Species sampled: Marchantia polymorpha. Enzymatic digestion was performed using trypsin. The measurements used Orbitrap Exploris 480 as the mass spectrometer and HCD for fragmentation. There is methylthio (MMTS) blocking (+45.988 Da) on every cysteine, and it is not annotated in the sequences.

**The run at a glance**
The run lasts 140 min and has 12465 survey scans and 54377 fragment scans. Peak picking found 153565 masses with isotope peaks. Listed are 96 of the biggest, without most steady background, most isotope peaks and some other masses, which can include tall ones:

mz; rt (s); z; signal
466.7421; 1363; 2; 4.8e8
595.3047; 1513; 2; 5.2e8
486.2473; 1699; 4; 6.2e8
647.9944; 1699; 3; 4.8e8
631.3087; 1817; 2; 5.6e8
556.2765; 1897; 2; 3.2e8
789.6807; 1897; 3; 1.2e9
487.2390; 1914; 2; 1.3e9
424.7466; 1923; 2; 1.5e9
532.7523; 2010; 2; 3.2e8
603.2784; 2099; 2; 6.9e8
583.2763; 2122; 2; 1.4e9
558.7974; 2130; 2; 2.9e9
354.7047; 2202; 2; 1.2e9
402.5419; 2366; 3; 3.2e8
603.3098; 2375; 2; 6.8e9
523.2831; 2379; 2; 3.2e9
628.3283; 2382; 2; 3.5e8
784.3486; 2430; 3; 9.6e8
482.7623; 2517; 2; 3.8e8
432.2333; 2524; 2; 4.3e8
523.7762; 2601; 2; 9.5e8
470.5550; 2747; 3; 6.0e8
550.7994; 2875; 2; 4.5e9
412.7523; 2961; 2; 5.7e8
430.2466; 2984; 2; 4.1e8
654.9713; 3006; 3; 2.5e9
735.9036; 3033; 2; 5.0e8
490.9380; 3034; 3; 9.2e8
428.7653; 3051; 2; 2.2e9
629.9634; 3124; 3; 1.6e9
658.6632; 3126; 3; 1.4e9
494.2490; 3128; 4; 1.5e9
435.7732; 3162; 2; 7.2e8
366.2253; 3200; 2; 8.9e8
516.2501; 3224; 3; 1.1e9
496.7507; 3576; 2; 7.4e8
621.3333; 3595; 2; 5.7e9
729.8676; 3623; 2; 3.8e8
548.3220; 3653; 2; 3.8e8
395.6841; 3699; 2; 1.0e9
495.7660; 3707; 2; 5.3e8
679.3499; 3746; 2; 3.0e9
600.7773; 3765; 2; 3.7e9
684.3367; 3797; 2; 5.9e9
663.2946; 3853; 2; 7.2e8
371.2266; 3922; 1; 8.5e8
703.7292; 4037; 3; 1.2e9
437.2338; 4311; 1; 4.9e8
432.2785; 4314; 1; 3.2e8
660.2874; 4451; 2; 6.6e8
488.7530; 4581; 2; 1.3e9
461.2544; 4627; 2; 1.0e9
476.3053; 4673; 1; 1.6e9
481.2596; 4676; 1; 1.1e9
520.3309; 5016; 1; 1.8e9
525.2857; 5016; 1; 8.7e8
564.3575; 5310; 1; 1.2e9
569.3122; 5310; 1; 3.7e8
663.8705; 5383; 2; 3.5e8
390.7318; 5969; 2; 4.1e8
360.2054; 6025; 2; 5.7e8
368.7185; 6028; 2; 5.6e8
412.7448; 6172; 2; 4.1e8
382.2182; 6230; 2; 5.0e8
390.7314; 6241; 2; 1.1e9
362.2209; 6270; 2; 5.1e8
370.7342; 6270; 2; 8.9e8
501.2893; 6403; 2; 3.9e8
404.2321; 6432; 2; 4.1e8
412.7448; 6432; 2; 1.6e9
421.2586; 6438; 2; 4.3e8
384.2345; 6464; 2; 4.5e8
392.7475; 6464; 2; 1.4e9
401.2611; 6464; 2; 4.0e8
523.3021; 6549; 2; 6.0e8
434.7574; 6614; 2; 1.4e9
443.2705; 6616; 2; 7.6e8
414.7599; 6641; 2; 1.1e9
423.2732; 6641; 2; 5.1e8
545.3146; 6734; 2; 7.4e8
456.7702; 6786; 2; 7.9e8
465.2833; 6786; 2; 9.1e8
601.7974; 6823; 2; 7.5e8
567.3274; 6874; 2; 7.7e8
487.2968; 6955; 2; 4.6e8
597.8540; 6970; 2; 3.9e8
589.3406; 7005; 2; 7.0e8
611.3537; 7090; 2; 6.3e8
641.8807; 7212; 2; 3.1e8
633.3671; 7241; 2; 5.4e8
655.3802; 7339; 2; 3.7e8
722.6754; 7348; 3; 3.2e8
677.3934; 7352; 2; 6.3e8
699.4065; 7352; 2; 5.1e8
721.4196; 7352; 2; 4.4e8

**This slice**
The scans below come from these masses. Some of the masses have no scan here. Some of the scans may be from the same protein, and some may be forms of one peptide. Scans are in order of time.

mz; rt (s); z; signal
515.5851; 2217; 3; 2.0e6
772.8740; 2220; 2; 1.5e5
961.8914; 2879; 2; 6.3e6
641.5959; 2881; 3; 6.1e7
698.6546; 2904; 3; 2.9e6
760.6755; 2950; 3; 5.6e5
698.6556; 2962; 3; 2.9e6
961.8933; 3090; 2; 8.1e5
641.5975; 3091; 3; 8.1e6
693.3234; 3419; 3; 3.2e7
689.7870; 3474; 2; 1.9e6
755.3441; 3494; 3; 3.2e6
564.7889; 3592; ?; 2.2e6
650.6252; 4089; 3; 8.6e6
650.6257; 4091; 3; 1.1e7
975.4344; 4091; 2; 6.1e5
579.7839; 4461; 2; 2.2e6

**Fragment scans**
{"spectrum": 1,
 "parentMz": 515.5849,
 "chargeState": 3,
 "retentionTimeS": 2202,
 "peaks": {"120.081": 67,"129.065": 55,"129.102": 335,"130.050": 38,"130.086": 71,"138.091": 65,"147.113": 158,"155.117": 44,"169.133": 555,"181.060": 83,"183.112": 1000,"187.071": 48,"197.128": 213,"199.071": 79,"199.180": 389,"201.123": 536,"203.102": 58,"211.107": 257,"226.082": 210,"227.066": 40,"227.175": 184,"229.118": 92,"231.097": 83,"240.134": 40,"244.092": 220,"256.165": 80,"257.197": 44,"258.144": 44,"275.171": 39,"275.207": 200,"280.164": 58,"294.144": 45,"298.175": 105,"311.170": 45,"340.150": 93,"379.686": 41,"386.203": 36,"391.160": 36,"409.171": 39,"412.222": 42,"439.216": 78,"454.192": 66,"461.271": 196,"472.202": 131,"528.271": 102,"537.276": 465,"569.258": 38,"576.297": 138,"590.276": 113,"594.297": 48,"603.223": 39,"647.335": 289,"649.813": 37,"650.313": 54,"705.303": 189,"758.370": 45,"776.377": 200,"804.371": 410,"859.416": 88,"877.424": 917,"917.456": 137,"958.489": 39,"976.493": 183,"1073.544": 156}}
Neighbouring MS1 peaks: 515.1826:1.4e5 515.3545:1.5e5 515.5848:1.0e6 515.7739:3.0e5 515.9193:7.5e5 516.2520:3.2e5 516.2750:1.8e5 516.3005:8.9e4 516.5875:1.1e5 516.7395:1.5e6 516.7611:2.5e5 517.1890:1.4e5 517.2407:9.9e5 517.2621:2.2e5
Fragment annotation: 147.113 is y(1)+, 275.207 is y(2)+, 461.271 is y(4)+, 576.297 is y(5)+, 647.335 is y(6)+, 776.377 is y(7)+, 877.424 is y(8)+, 439.216 is y(8)++, 976.493 is y(9)+, 1073.544 is y(10)+, 537.276 is y(10)++, 594.297 is y(11)++, 229.118 is b(2)+, 472.202 is b(4)+, 569.258 is b(5)+, 129.102 is y(1)-H2O+, 130.086 is y(1)-NH3+, 257.197 is y(2)-H2O+, 758.370 is y(7)-H2O+, 379.686 is y(7)-H2O++, 859.416 is y(8)-H2O+, 958.489 is y(9)-H2O+, 528.271 is y(10)-H2O++, 649.813 is y(12)-H2O++, 211.107 is b(2)-H2O+, 340.150 is b(3)-H2O+, 454.192 is b(4)-H2O+, 650.313 is b(6)-H2O+, 201.123 is a(2)+, 169.133 is internal-PV-CO, 187.071 is internal-AD, 197.128 is internal-PV, 203.102 is internal-TE-CO, 226.082 is internal-EN-H2O, 231.097 is internal-TE, 240.134 is internal-EK-H2O, 244.092 is internal-EN, 258.144 is internal-EK, 280.164 is internal-PVT-H2O, 298.175 is internal-PVT, 311.170 is internal-NPV
Candidates, best first:
1. EVENPVTEADGEKK, probability 99%
From: Nucleolar protein 56 (AXG93_2415s1090, A0A176VUP9)

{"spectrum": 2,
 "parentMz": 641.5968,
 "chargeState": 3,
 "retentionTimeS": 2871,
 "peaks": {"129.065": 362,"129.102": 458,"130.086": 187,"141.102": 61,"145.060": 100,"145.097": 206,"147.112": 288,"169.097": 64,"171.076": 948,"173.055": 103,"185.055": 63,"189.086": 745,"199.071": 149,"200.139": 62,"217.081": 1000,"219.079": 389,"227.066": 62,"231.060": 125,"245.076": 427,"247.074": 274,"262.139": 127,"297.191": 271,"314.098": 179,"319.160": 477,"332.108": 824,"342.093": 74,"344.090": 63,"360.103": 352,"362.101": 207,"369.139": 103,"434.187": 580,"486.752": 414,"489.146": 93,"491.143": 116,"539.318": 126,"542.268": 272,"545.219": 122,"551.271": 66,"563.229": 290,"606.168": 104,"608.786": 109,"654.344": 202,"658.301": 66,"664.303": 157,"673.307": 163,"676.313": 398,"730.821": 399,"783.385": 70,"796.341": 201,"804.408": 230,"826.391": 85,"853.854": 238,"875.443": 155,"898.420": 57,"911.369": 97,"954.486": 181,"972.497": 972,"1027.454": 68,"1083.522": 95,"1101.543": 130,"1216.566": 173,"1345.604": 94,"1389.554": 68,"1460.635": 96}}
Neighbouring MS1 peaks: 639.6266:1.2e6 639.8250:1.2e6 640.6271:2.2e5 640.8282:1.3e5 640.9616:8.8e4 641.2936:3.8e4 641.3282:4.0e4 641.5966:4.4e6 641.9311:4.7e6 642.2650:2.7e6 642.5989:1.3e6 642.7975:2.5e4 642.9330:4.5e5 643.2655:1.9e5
Fragment annotation: 147.112 is y(1)+, 262.139 is y(2)+, 319.160 is y(3)+, 434.187 is y(4)+, 563.229 is y(5)+, 676.313 is y(6)+, 804.408 is y(7)+, 875.443 is y(8)+, 972.497 is y(9)+, 486.752 is y(9)++, 1101.543 is y(10)+, 551.271 is y(10)++, 1216.566 is y(11)+, 608.786 is y(11)++, 1345.604 is y(12)+, 673.307 is y(12)++, 1460.635 is y(13)+, 730.821 is y(13)++, 796.341 is y(14)++, 853.854 is y(15)++, 911.369 is y(16)++, 217.081 is b(2)+, 332.108 is b(3)+, 129.102 is y(1)-H2O+, 130.086 is y(1)-NH3+, 545.219 is y(5)-H2O+, 658.301 is y(6)-H2O+, 954.486 is y(9)-H2O+, 1083.522 is y(10)-H2O+, 542.268 is y(10)-H2O++, 664.303 is y(12)-H2O++, 199.071 is b(2)-H2O+, 314.098 is b(3)-H2O+, 189.086 is a(2)+, 141.102 is internal-PA-CO, 145.060 is internal-N(+0.98)G-CO, 169.097 is internal-PA, 173.055 is internal-N(+0.98)G, 200.139 is internal-AK, 219.079 is internal-DM-CO, 227.066 is internal-DE-H2O, 231.060 is internal-DD, 245.076 is internal-DE, 247.074 is internal-DM, 297.191 is internal-PAK, 342.093 is internal-DED-H2O, 360.103 is internal-DED, 362.101 is internal-DDM, 489.146 is internal-DEDE, 491.143 is internal-DMDE, 539.318 is internal-PAKLE, 654.344 is internal-PAKLEN(+0.98)
Candidates, best first:
1. TDDMDEDEPAKLEN(+0.98)GDK, probability 99%
From: Nucleolar protein 56 (AXG93_2415s1090, A0A176VUP9)

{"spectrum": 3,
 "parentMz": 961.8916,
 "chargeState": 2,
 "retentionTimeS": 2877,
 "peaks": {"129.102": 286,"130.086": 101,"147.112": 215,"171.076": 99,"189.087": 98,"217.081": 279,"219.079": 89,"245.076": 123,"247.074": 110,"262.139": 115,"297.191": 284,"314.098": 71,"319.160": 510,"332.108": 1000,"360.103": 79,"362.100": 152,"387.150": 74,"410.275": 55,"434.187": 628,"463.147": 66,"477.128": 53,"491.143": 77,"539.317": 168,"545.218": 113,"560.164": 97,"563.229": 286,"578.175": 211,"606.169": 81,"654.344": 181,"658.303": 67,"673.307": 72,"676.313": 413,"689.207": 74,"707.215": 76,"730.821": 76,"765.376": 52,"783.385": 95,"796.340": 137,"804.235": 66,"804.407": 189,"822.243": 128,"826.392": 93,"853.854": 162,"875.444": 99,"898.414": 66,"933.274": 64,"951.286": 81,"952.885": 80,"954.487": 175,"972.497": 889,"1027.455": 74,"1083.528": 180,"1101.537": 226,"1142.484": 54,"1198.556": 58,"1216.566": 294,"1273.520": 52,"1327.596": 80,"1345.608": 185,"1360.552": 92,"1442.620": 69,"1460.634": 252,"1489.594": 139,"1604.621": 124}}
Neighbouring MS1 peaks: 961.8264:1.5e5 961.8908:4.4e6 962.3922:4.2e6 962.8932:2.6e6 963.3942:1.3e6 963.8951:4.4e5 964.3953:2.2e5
Same neutral mass as scan 2, in a different charge state and at about the same time. The peaks in common include scan 2's y(10)+, y(11)+, y(12)+, y(12)++, y(13)+, y(13)++, y(14)++ and y(15)++.
Fragment annotation: 147.112 is y(1)+, 262.139 is y(2)+, 319.160 is y(3)+, 434.187 is y(4)+, 563.229 is y(5)+, 676.313 is y(6)+, 804.407 is y(7)+, 875.444 is y(8)+, 972.497 is y(9)+, 1101.537 is y(10)+, 1216.566 is y(11)+, 1345.608 is y(12)+, 673.307 is y(12)++, 1460.634 is y(13)+, 730.821 is y(13)++, 796.340 is y(14)++, 853.854 is y(15)++, 217.081 is b(2)+, 332.108 is b(3)+, 463.147 is b(4)+, 578.175 is b(5)+, 707.215 is b(6)+, 822.243 is b(7)+, 951.286 is b(8)+, 1360.552 is b(12)+, 1489.594 is b(13)+, 1604.621 is b(14)+, 129.102 is y(1)-H2O+, 130.086 is y(1)-NH3+, 545.218 is y(5)-H2O+, 658.303 is y(6)-H2O+, 954.487 is y(9)-H2O+, 1083.528 is y(10)-H2O+, 1198.556 is y(11)-H2O+, 1327.596 is y(12)-H2O+, 1442.620 is y(13)-H2O+, 314.098 is b(3)-H2O+, 560.164 is b(5)-H2O+, 689.207 is b(6)-H2O+, 804.235 is b(7)-H2O+, 933.274 is b(8)-H2O+, 189.087 is a(2)+, 952.885 is precursor-H2O++, 219.079 is internal-DM-CO, 245.076 is internal-DE, 247.074 is internal-DM, 297.191 is internal-PAK, 360.103 is internal-DED, 362.100 is internal-DDM, 410.275 is internal-PAKL, 477.128 is internal-DDMD, 491.143 is internal-DMDE, 539.317 is internal-PAKLE, 654.344 is internal-PAKLEN(+0.98)
Candidates, best first:
1. TDDMDEDEPAKLEN(+0.98)GDK, probability 99%
From: Nucleolar protein 56 (AXG93_2415s1090, A0A176VUP9)

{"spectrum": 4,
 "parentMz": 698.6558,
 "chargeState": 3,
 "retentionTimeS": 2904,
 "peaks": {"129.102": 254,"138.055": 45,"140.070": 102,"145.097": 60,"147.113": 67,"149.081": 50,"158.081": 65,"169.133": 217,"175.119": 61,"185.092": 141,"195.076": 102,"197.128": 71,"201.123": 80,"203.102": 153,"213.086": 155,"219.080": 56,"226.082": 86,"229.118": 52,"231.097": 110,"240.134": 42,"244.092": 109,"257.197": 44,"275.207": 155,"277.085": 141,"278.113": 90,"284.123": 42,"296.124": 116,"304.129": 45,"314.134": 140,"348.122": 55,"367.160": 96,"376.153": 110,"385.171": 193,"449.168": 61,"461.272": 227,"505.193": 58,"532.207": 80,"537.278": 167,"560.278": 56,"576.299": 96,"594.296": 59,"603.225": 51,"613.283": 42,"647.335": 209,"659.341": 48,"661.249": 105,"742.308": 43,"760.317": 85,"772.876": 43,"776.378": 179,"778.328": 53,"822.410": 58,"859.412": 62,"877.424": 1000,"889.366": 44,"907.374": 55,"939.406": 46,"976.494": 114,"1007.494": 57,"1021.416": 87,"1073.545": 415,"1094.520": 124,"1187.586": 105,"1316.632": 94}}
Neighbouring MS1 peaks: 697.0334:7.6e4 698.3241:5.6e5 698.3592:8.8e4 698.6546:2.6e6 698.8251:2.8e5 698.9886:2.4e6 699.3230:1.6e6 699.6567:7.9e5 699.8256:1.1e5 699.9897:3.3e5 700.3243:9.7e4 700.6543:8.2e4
Relative to scan 1, the neutral mass is about 549.21 Da heavier. The peaks in common include scan 1's y(5)+, y(6)+, y(7)+, y(8)+, y(9)+, y(10)+, y(10)++ and y(11)++. Shifted by that mass: scan 1's b(2)+ to 778.328 (b(7)+ here), b(4)+ to 1021.416 (b(9)+ here).
Fragment annotation: 147.113 is y(1)+, 275.207 is y(2)+, 461.272 is y(4)+, 576.299 is y(5)+, 647.335 is y(6)+, 776.378 is y(7)+, 877.424 is y(8)+, 976.494 is y(9)+, 1073.545 is y(10)+, 537.278 is y(10)++, 1187.586 is y(11)+, 594.296 is y(11)++, 1316.632 is y(12)+, 772.876 is y(14)++, 231.097 is b(2)+, 778.328 is b(7)+, 907.374 is b(8)+, 1021.416 is b(9)+, 129.102 is y(1)-H2O+, 257.197 is y(2)-H2O+, 859.412 is y(8)-H2O+, 213.086 is b(2)-H2O+, 314.134 is b(3)-H2O+, 385.171 is b(4)-H2O+, 532.207 is b(5)-H2O+, 661.249 is b(6)-H2O+, 760.317 is b(7)-H2O+, 889.366 is b(8)-H2O+, 203.102 is a(2)+, 169.133 is internal-PV-CO, 197.128 is internal-PV, 201.123 is internal-VT, 219.080 is internal-AM(+15.99), 226.082 is internal-EN-H2O, 229.118 is internal-EV, 244.092 is internal-EN, 277.085 is internal-M(+15.99)E, 348.122 is internal-AM(+15.99)E, 376.153 is internal-M(+15.99)EV, 449.168 is internal-TAM(+15.99)E, 505.193 is internal-M(+15.99)EVE, 613.283 is internal-PVTEAD
Candidates, best first:
1. ETTAM(+15.99)EVENPVTEADGEKK, probability 99%
From: Nucleolar protein 56 (AXG93_2415s1090, A0A176VUP9)

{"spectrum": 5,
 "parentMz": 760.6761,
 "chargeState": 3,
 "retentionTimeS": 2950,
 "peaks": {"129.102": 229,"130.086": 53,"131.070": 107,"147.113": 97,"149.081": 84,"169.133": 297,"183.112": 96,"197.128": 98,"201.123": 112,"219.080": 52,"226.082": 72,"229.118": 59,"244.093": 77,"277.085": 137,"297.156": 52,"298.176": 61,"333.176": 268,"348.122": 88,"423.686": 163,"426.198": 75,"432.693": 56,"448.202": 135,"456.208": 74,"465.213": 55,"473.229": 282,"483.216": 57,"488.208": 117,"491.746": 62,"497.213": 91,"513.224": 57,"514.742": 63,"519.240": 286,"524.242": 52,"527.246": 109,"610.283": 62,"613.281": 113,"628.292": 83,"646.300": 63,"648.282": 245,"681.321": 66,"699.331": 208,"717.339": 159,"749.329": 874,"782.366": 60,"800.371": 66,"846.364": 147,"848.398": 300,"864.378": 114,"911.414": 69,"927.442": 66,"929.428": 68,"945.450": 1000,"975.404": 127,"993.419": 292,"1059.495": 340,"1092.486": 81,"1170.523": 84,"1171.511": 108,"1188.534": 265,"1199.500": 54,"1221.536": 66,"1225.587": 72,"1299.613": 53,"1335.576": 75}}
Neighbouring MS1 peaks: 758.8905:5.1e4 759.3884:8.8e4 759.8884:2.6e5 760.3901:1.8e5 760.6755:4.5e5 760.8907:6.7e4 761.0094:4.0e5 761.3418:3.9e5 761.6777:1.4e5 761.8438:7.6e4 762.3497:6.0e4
Fragment annotation: 147.113 is y(1)+, 333.176 is y(3)+, 448.202 is y(4)+, 519.240 is y(5)+, 648.282 is y(6)+, 749.329 is y(7)+, 848.398 is y(8)+, 945.450 is y(9)+, 473.229 is y(9)++, 1059.495 is y(10)+, 1188.534 is y(11)+, 646.300 is b(6)+, 717.339 is b(7)+, 864.378 is b(8)+, 432.693 is b(8)++, 993.419 is b(9)+, 497.213 is b(9)++, 1092.486 is b(10)+, 1221.536 is b(11)+, 1335.576 is b(12)+, 129.102 is y(1)-H2O+, 130.086 is y(1)-NH3+, 927.442 is y(9)-H2O+, 1170.523 is y(11)-H2O+, 1171.511 is y(11)-NH3+, 297.156 is b(3)-H2O+, 149.081 is b(3)-H2O++, 426.198 is b(4)-H2O+, 527.246 is b(5)-H2O+, 628.292 is b(6)-H2O+, 699.331 is b(7)-H2O+, 846.364 is b(8)-H2O+, 423.686 is b(8)-H2O++, 975.404 is b(9)-H2O+, 488.208 is b(9)-H2O++, 169.133 is internal-PV-CO, 183.112 is internal-VT-H2O, 197.128 is internal-PV, 201.123 is internal-VT, 219.080 is internal-AM(+15.99), 226.082 is internal-EN-H2O, 229.118 is internal-EV, 244.093 is internal-EN, 277.085 is internal-M(+15.99)E, 298.176 is internal-PVT, 348.122 is internal-AM(+15.99)E, 613.281 is internal-PVTEAD
Candidates, best first:
1. EGKETTAM(+15.99)EVENPVTEADGEK, probability 99%
From: Nucleolar protein 56 (AXG93_2415s1090, A0A176VUP9)

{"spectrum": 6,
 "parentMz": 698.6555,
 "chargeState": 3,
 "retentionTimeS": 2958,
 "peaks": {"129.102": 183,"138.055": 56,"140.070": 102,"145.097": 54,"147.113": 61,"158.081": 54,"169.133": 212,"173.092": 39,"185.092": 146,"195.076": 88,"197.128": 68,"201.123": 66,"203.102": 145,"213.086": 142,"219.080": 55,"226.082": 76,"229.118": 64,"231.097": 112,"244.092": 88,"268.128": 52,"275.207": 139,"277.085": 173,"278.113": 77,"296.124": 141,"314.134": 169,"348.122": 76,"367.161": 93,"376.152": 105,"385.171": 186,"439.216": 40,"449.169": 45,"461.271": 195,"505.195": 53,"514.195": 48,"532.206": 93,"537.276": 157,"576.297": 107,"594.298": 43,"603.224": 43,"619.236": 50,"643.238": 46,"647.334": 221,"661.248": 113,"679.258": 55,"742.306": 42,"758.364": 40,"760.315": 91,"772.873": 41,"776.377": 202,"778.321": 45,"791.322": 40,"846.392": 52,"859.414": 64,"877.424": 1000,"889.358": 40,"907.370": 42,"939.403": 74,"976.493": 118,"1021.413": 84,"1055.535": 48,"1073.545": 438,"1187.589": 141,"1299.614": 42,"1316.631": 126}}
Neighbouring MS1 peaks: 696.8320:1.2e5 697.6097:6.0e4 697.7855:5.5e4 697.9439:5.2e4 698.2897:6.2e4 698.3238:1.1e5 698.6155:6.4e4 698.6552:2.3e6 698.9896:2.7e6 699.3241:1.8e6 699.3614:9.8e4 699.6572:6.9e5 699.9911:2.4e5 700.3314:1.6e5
Same precursor as scan 4. The peaks in common include that scan's y(8)+, y(9)+, y(10)+, y(10)++, y(11)+, y(11)++, y(12)+ and y(14)++.
Fragment annotation: 147.113 is y(1)+, 275.207 is y(2)+, 461.271 is y(4)+, 576.297 is y(5)+, 647.334 is y(6)+, 776.377 is y(7)+, 877.424 is y(8)+, 439.216 is y(8)++, 976.493 is y(9)+, 1073.545 is y(10)+, 537.276 is y(10)++, 1187.589 is y(11)+, 594.298 is y(11)++, 1316.631 is y(12)+, 772.873 is y(14)++, 846.392 is y(15)++, 231.097 is b(2)+, 679.258 is b(6)+, 778.321 is b(7)+, 907.370 is b(8)+, 1021.413 is b(9)+, 129.102 is y(1)-H2O+, 758.364 is y(7)-H2O+, 859.414 is y(8)-H2O+, 1055.535 is y(10)-H2O+, 1299.614 is y(12)-NH3+, 213.086 is b(2)-H2O+, 314.134 is b(3)-H2O+, 385.171 is b(4)-H2O+, 532.206 is b(5)-H2O+, 661.248 is b(6)-H2O+, 760.315 is b(7)-H2O+, 889.358 is b(8)-H2O+, 203.102 is a(2)+, 145.097 is internal-TA-CO, 169.133 is internal-PV-CO, 173.092 is internal-TA, 197.128 is internal-PV, 201.123 is internal-VT, 219.080 is internal-AM(+15.99), 226.082 is internal-EN-H2O, 229.118 is internal-EV, 244.092 is internal-EN, 277.085 is internal-M(+15.99)E, 348.122 is internal-AM(+15.99)E, 376.152 is internal-M(+15.99)EV, 449.169 is internal-TAM(+15.99)E, 505.195 is internal-M(+15.99)EVE
Candidates, best first:
1. ETTAM(+15.99)EVENPVTEADGEKK, probability 99%
From: Nucleolar protein 56 (AXG93_2415s1090, A0A176VUP9)

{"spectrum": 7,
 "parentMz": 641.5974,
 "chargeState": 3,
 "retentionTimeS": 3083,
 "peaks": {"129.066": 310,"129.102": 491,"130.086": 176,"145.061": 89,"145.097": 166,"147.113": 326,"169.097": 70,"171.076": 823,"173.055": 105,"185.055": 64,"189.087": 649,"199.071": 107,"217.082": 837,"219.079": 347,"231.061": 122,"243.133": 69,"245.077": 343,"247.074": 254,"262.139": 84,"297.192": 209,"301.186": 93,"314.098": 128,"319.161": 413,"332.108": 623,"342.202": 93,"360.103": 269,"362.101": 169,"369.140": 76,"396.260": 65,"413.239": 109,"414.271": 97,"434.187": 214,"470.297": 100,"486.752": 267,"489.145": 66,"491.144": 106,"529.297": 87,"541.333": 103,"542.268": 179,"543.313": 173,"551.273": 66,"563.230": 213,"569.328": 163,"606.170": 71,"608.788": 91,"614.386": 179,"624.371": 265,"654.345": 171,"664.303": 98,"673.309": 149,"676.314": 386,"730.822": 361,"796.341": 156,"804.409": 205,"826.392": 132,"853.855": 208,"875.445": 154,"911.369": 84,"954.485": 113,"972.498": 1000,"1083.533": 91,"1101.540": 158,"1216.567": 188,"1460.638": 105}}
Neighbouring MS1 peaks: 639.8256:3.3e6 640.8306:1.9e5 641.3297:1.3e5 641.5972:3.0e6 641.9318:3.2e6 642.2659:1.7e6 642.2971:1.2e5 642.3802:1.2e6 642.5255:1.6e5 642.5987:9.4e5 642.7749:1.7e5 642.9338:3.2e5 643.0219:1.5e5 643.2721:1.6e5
Same neutral mass as scan 3, in a different charge state, but 3 min later. The peaks in common include scan 3's y(9)+, y(10)+, y(11)+, y(12)++, y(13)+, y(13)++, y(14)++ and y(15)++.
Fragment annotation: 147.113 is y(1)+, 262.139 is y(2)+, 319.161 is y(3)+, 434.187 is y(4)+, 563.230 is y(5)+, 676.314 is y(6)+, 804.409 is y(7)+, 875.445 is y(8)+, 972.498 is y(9)+, 486.752 is y(9)++, 1101.540 is y(10)+, 551.273 is y(10)++, 1216.567 is y(11)+, 608.788 is y(11)++, 673.309 is y(12)++, 1460.638 is y(13)+, 730.822 is y(13)++, 796.341 is y(14)++, 853.855 is y(15)++, 911.369 is y(16)++, 217.082 is b(2)+, 332.108 is b(3)+, 129.102 is y(1)-H2O+, 130.086 is y(1)-NH3+, 954.485 is y(9)-H2O+, 1083.533 is y(10)-H2O+, 542.268 is y(10)-H2O++, 664.303 is y(12)-H2O++, 199.071 is b(2)-H2O+, 314.098 is b(3)-H2O+, 189.087 is a(2)+, 145.061 is internal-N(+0.98)G-CO, 169.097 is internal-PA, 173.055 is internal-N(+0.98)G, 219.079 is internal-DM-CO, 231.061 is internal-DD, 243.133 is internal-LE, 245.077 is internal-DE, 247.074 is internal-DM, 297.192 is internal-PAK, 360.103 is internal-DED, 362.101 is internal-DDM, 489.145 is internal-DEDE, 491.144 is internal-DMDE, 654.345 is internal-PAKLEN(+0.98)
Candidates, best first:
1. TDDMDEDEPAKLEN(+0.98)GDK, probability 99%
From: Nucleolar protein 56 (AXG93_2415s1090, A0A176VUP9)

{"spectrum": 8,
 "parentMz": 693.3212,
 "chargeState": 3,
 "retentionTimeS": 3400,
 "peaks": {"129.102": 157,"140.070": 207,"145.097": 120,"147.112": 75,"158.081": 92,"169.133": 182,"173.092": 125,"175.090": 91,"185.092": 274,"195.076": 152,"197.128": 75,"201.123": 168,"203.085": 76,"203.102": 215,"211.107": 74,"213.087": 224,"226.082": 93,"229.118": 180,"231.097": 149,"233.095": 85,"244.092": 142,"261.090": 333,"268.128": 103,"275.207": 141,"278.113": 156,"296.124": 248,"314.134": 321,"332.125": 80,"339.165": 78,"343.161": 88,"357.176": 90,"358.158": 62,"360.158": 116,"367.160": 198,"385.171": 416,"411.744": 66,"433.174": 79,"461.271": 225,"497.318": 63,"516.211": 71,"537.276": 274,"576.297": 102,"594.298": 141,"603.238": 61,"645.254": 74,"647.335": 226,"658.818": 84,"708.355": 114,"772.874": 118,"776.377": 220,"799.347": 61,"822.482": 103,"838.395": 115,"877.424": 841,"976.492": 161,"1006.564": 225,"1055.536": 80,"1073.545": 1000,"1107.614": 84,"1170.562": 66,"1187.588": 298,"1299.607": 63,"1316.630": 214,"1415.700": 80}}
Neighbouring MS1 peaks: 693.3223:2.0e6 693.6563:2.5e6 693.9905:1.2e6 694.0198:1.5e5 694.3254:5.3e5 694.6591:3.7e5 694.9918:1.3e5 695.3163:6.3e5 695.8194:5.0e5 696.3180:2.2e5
Relative to scan 6, this peptide measures about 16.00 Da lighter. Shared peaks include that scan's y(8)+, y(9)+, y(10)+, y(10)++, y(11)+, y(11)++, y(12)+ and y(14)++. Shifted by that mass, divided by the ion's charge: that scan's y(15)++ to 838.395.
Fragment annotation: 147.112 is y(1)+, 275.207 is y(2)+, 461.271 is y(4)+, 576.297 is y(5)+, 647.335 is y(6)+, 776.377 is y(7)+, 877.424 is y(8)+, 976.492 is y(9)+, 1073.545 is y(10)+, 537.276 is y(10)++, 1187.588 is y(11)+, 594.298 is y(11)++, 1316.630 is y(12)+, 658.818 is y(12)++, 1415.700 is y(13)+, 708.355 is y(13)++, 772.874 is y(14)++, 838.395 is y(15)++, 231.097 is b(2)+, 129.102 is y(1)-H2O+, 1055.536 is y(10)-H2O+, 1170.562 is y(11)-NH3+, 1299.607 is y(12)-NH3+, 213.087 is b(2)-H2O+, 314.134 is b(3)-H2O+, 385.171 is b(4)-H2O+, 516.211 is b(5)-H2O+, 645.254 is b(6)-H2O+, 203.102 is a(2)+, 145.097 is internal-TA-CO, 169.133 is internal-PV-CO, 173.092 is internal-TA, 175.090 is internal-AM-CO, 197.128 is internal-PV, 201.123 is internal-VT, 203.085 is internal-AM, 211.107 is internal-EV-H2O, 226.082 is internal-EN-H2O, 229.118 is internal-EV, 233.095 is internal-ME-CO, 244.092 is internal-EN, 261.090 is internal-ME, 332.125 is internal-AME, 343.161 is internal-VEN, 358.158 is internal-EVE, 360.158 is internal-MEV, 433.174 is internal-TAME
Candidates, best first:
1. ETTAMEVENPVTEADGEKK, probability 99%
From: Nucleolar protein 56 (AXG93_2415s1090, A0A176VUP9)

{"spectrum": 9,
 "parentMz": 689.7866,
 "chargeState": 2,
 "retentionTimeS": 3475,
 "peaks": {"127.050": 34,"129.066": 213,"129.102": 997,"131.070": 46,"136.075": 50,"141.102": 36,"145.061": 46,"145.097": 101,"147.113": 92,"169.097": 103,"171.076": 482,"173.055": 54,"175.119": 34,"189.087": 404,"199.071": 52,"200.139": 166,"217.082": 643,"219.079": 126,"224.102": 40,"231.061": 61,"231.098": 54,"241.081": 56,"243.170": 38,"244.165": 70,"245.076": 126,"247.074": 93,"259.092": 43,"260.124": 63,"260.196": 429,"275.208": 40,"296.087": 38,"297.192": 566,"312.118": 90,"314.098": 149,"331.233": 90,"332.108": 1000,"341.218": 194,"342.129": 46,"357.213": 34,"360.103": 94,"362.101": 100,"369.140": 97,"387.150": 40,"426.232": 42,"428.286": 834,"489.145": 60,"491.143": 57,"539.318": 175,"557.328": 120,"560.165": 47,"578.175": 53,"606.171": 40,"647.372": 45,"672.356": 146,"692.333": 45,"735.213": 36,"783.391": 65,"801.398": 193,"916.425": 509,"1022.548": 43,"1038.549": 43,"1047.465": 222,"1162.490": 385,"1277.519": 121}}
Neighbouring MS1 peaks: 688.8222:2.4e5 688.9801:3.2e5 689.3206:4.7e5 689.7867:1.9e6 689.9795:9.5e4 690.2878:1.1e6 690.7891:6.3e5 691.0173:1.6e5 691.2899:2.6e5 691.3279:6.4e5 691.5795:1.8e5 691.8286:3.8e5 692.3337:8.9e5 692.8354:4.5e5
Relative to scan 2, this peptide measures about 544.21 Da lighter. Shared peaks include that scan's b(2)+ and b(3)+. Moved by the same mass: that scan's y(7)+ to 260.196 (y(2)+ here), y(8)+ to 331.233 (y(3)+ here), y(9)+ to 428.286 (y(4)+ here), y(10)+ to 557.328 (y(5)+ here), y(11)+ to 672.356 (y(6)+ here).
Fragment annotation: 260.196 is y(2)+, 331.233 is y(3)+, 428.286 is y(4)+, 557.328 is y(5)+, 672.356 is y(6)+, 801.398 is y(7)+, 916.425 is y(8)+, 1047.465 is y(9)+, 1162.490 is y(10)+, 1277.519 is y(11)+, 217.082 is b(2)+, 332.108 is b(3)+, 578.175 is b(5)+, 243.170 is y(2)-NH3+, 539.318 is y(5)-H2O+, 783.391 is y(7)-H2O+, 199.071 is b(2)-H2O+, 314.098 is b(3)-H2O+, 560.165 is b(5)-H2O+, 189.087 is a(2)+, 141.102 is internal-PA-CO, 169.097 is internal-PA, 200.139 is internal-AK, 219.079 is internal-DM-CO, 231.061 is internal-DD, 245.076 is internal-DE, 247.074 is internal-DM, 297.192 is internal-PAK, 342.129 is internal-DEP, 360.103 is internal-DED, 362.101 is internal-DDM, 426.232 is internal-EPAK, 489.145 is internal-DEDE, 491.143 is internal-DMDE
Candidates, best first:
1. TDDMDEDEPAKL, probability 99%
From: Nucleolar protein 56 (AXG93_2415s1090, A0A176VUP9)

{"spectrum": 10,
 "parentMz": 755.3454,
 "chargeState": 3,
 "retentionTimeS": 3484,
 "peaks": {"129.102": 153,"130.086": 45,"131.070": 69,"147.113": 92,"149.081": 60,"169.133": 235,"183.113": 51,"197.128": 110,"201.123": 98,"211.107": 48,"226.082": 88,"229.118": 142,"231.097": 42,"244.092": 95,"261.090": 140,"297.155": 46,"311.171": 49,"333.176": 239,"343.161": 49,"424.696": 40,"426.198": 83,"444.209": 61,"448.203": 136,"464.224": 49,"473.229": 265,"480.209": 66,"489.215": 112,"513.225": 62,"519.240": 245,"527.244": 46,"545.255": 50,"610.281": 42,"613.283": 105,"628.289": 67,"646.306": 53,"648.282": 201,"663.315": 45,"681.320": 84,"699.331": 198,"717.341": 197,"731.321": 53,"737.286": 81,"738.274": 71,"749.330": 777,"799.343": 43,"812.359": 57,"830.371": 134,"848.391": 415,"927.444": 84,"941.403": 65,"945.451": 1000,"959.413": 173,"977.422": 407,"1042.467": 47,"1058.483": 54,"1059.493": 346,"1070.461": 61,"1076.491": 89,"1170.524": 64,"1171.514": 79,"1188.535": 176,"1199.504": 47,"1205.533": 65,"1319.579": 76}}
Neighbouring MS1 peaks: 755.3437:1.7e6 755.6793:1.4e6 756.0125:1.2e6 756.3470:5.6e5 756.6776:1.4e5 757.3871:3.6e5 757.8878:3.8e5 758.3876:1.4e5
Against scan 5, the neutral mass is about 15.99 Da lighter. The peaks in common include that scan's y(4)+, y(5)+, y(6)+, y(7)+, y(9)+, y(9)++, y(10)+ and y(11)+. Moved by the same mass, divided by the ion's charge: that scan's b(8)++ to 424.696, b(9)+ to 977.422, b(9)++ to 489.215, b(10)+ to 1076.491, b(11)+ to 1205.533.
Fragment annotation: 147.113 is y(1)+, 333.176 is y(3)+, 448.203 is y(4)+, 519.240 is y(5)+, 648.282 is y(6)+, 749.330 is y(7)+, 945.451 is y(9)+, 473.229 is y(9)++, 1059.493 is y(10)+, 1188.535 is y(11)+, 444.209 is b(4)+, 545.255 is b(5)+, 646.306 is b(6)+, 717.341 is b(7)+, 424.696 is b(8)++, 977.422 is b(9)+, 489.215 is b(9)++, 1076.491 is b(10)+, 1205.533 is b(11)+, 1319.579 is b(12)+, 129.102 is y(1)-H2O+, 130.086 is y(1)-NH3+, 731.321 is y(7)-H2O+, 927.444 is y(9)-H2O+, 464.224 is y(9)-H2O++, 1042.467 is y(10)-NH3+, 1170.524 is y(11)-H2O+, 1171.514 is y(11)-NH3+, 297.155 is b(3)-H2O+, 149.081 is b(3)-H2O++, 426.198 is b(4)-H2O+, 527.244 is b(5)-H2O+, 628.289 is b(6)-H2O+, 699.331 is b(7)-H2O+, 830.371 is b(8)-H2O+, 959.413 is b(9)-H2O+, 480.209 is b(9)-H2O++, 1058.483 is b(10)-H2O+, 169.133 is internal-PV-CO, 183.113 is internal-VT-H2O, 197.128 is internal-PV, 201.123 is internal-VT, 211.107 is internal-EV-H2O, 226.082 is internal-EN-H2O, 229.118 is internal-EV, 231.097 is internal-ET, 244.092 is internal-EN, 261.090 is internal-ME, 311.171 is internal-NPV, 343.161 is internal-VEN, 613.283 is internal-PVTEAD
Candidates, best first:
1. EGKETTAMEVENPVTEADGEK, probability 99%
From: Nucleolar protein 56 (AXG93_2415s1090, A0A176VUP9)

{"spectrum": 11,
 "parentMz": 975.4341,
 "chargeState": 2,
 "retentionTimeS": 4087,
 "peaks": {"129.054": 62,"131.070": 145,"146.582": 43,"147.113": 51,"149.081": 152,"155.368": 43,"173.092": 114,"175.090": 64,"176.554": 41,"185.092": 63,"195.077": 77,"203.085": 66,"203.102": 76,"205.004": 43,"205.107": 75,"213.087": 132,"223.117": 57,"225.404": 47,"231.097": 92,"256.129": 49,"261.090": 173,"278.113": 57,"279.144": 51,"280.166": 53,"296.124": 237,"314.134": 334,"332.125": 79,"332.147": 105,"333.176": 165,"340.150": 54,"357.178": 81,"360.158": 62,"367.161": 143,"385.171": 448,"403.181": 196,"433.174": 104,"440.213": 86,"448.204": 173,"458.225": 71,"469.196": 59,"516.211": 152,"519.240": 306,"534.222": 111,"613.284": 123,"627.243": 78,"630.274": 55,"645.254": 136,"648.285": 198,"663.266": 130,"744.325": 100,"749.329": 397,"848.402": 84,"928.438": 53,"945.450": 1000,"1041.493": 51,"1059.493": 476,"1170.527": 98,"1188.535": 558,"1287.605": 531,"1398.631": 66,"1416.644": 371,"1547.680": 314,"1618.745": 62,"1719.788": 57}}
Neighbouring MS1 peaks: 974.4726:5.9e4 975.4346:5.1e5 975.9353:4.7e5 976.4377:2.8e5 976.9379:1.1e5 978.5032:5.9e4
Relative to scan 8, the neutral mass is about 128.09 Da lighter. Recurring here: that scan's b(2)+ and y(1)+. Moved by the same mass: scan 8's y(4)+ to 333.176 (y(3)+ here), y(5)+ to 448.204 (y(4)+ here), y(6)+ to 519.240 (y(5)+ here), y(7)+ to 648.285 (y(6)+ here), y(8)+ to 749.329 (y(7)+ here).
Fragment annotation: 147.113 is y(1)+, 333.176 is y(3)+, 448.204 is y(4)+, 519.240 is y(5)+, 648.285 is y(6)+, 749.329 is y(7)+, 848.402 is y(8)+, 945.450 is y(9)+, 1059.493 is y(10)+, 1188.535 is y(11)+, 1287.605 is y(12)+, 1416.644 is y(13)+, 1547.680 is y(14)+, 1719.788 is y(16)+, 231.097 is b(2)+, 332.147 is b(3)+, 403.181 is b(4)+, 534.222 is b(5)+, 663.266 is b(6)+, 630.274 is y(6)-H2O+, 1041.493 is y(10)-H2O+, 1170.527 is y(11)-H2O+, 1398.631 is y(13)-H2O+, 213.087 is b(2)-H2O+, 314.134 is b(3)-H2O+, 385.171 is b(4)-H2O+, 516.211 is b(5)-H2O+, 645.254 is b(6)-H2O+, 744.325 is b(7)-H2O+, 203.102 is a(2)+, 173.092 is internal-TA, 175.090 is internal-AM-CO, 203.085 is internal-AM, 261.090 is internal-ME, 332.125 is internal-AME, 360.158 is internal-MEV, 433.174 is internal-TAME, 440.213 is internal-VENP, 613.284 is internal-PVTEAD
Candidates, best first:
1. ETTAMEVENPVTEADGEK, probability 99%
From: Nucleolar protein 56 (AXG93_2415s1090, A0A176VUP9)

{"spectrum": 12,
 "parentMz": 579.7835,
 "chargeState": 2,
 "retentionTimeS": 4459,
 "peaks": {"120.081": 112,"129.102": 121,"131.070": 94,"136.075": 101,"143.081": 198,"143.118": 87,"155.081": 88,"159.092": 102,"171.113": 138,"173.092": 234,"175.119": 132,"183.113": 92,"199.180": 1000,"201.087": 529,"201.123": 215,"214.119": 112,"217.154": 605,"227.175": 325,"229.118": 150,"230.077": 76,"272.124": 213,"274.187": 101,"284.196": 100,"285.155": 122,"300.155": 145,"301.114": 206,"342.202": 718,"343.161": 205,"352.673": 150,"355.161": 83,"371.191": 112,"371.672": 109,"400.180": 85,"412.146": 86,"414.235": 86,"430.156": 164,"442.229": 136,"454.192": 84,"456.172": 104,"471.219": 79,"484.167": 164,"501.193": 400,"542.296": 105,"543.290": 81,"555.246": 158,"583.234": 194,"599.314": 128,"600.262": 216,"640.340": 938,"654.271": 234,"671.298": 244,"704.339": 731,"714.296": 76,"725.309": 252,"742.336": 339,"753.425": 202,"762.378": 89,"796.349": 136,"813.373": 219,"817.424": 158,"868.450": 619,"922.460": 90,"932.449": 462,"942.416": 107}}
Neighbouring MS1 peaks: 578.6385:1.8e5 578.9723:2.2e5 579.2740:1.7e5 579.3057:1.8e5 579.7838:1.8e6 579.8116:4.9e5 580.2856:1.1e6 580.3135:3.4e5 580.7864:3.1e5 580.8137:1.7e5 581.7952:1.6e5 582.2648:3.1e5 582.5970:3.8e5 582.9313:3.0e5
Fragment annotation: 217.154 is y(2)+, 201.087 is b(2)+, 430.156 is b(4)+, 501.193 is b(5)+, 600.262 is b(6)+, 671.298 is b(7)+, 742.336 is b(8)+, 813.373 is b(9)+, 942.416 is b(10)+, 412.146 is b(4)-H2O+, 484.167 is b(5)-NH3+, 583.234 is b(6)-NH3+, 654.271 is b(7)-NH3+, 725.309 is b(8)-NH3+, 796.349 is b(9)-NH3+, 173.092 is a(2)+, 214.119 is internal-AAA, 272.124 is internal-AAE, 285.155 is internal-NAV, 300.155 is internal-AEV, 301.114 is internal-DNA, 343.161 is internal-AAAE, 371.191 is internal-AAEV, 400.180 is internal-DNAV
Candidates, best first:
1. AEDNAVAAAEVV, probability 99%
From: Nucleolar protein 56 (AXG93_2415s1090, A0A176VUP9)

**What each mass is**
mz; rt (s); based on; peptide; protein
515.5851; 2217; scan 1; EVENPVTEADGEKK; Nucleolar protein 56 (A0A176VUP9)
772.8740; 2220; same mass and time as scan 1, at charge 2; EVENPVTEADGEKK; Nucleolar protein 56 (A0A176VUP9)
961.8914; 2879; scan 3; TDDMDEDEPAKLEN(+0.98)GDK; Nucleolar protein 56 (A0A176VUP9)
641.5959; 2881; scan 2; TDDMDEDEPAKLEN(+0.98)GDK; Nucleolar protein 56 (A0A176VUP9)
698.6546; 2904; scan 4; ETTAM(+15.99)EVENPVTEADGEKK; Nucleolar protein 56 (A0A176VUP9)
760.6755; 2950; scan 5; EGKETTAM(+15.99)EVENPVTEADGEK; Nucleolar protein 56 (A0A176VUP9)
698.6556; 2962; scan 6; ETTAM(+15.99)EVENPVTEADGEKK; Nucleolar protein 56 (A0A176VUP9)
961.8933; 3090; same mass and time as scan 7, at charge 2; TDDMDEDEPAKLEN(+0.98)GDK; Nucleolar protein 56 (A0A176VUP9)
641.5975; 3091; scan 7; TDDMDEDEPAKLEN(+0.98)GDK; Nucleolar protein 56 (A0A176VUP9)
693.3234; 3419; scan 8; ETTAMEVENPVTEADGEKK; Nucleolar protein 56 (A0A176VUP9)
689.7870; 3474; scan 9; TDDMDEDEPAKL; Nucleolar protein 56 (A0A176VUP9)
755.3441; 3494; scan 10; EGKETTAMEVENPVTEADGEK; Nucleolar protein 56 (A0A176VUP9)
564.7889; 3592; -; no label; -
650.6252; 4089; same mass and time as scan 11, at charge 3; ETTAMEVENPVTEADGEK; Nucleolar protein 56 (A0A176VUP9)
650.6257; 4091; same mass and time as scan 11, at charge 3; ETTAMEVENPVTEADGEK; Nucleolar protein 56 (A0A176VUP9)
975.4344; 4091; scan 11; ETTAMEVENPVTEADGEK; Nucleolar protein 56 (A0A176VUP9)
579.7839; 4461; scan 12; AEDNAVAAAEVV; Nucleolar protein 56 (A0A176VUP9)

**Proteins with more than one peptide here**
- Scans 1, 2, 3, 4, 5, 6, 7, 8, 9, 10, 11 and 12: 7 peptides of Nucleolar protein 56 (AXG93_2415s1090, A0A176VUP9). These scans cover residues 480-496, 503-524 and 534-545 of its 618 residues.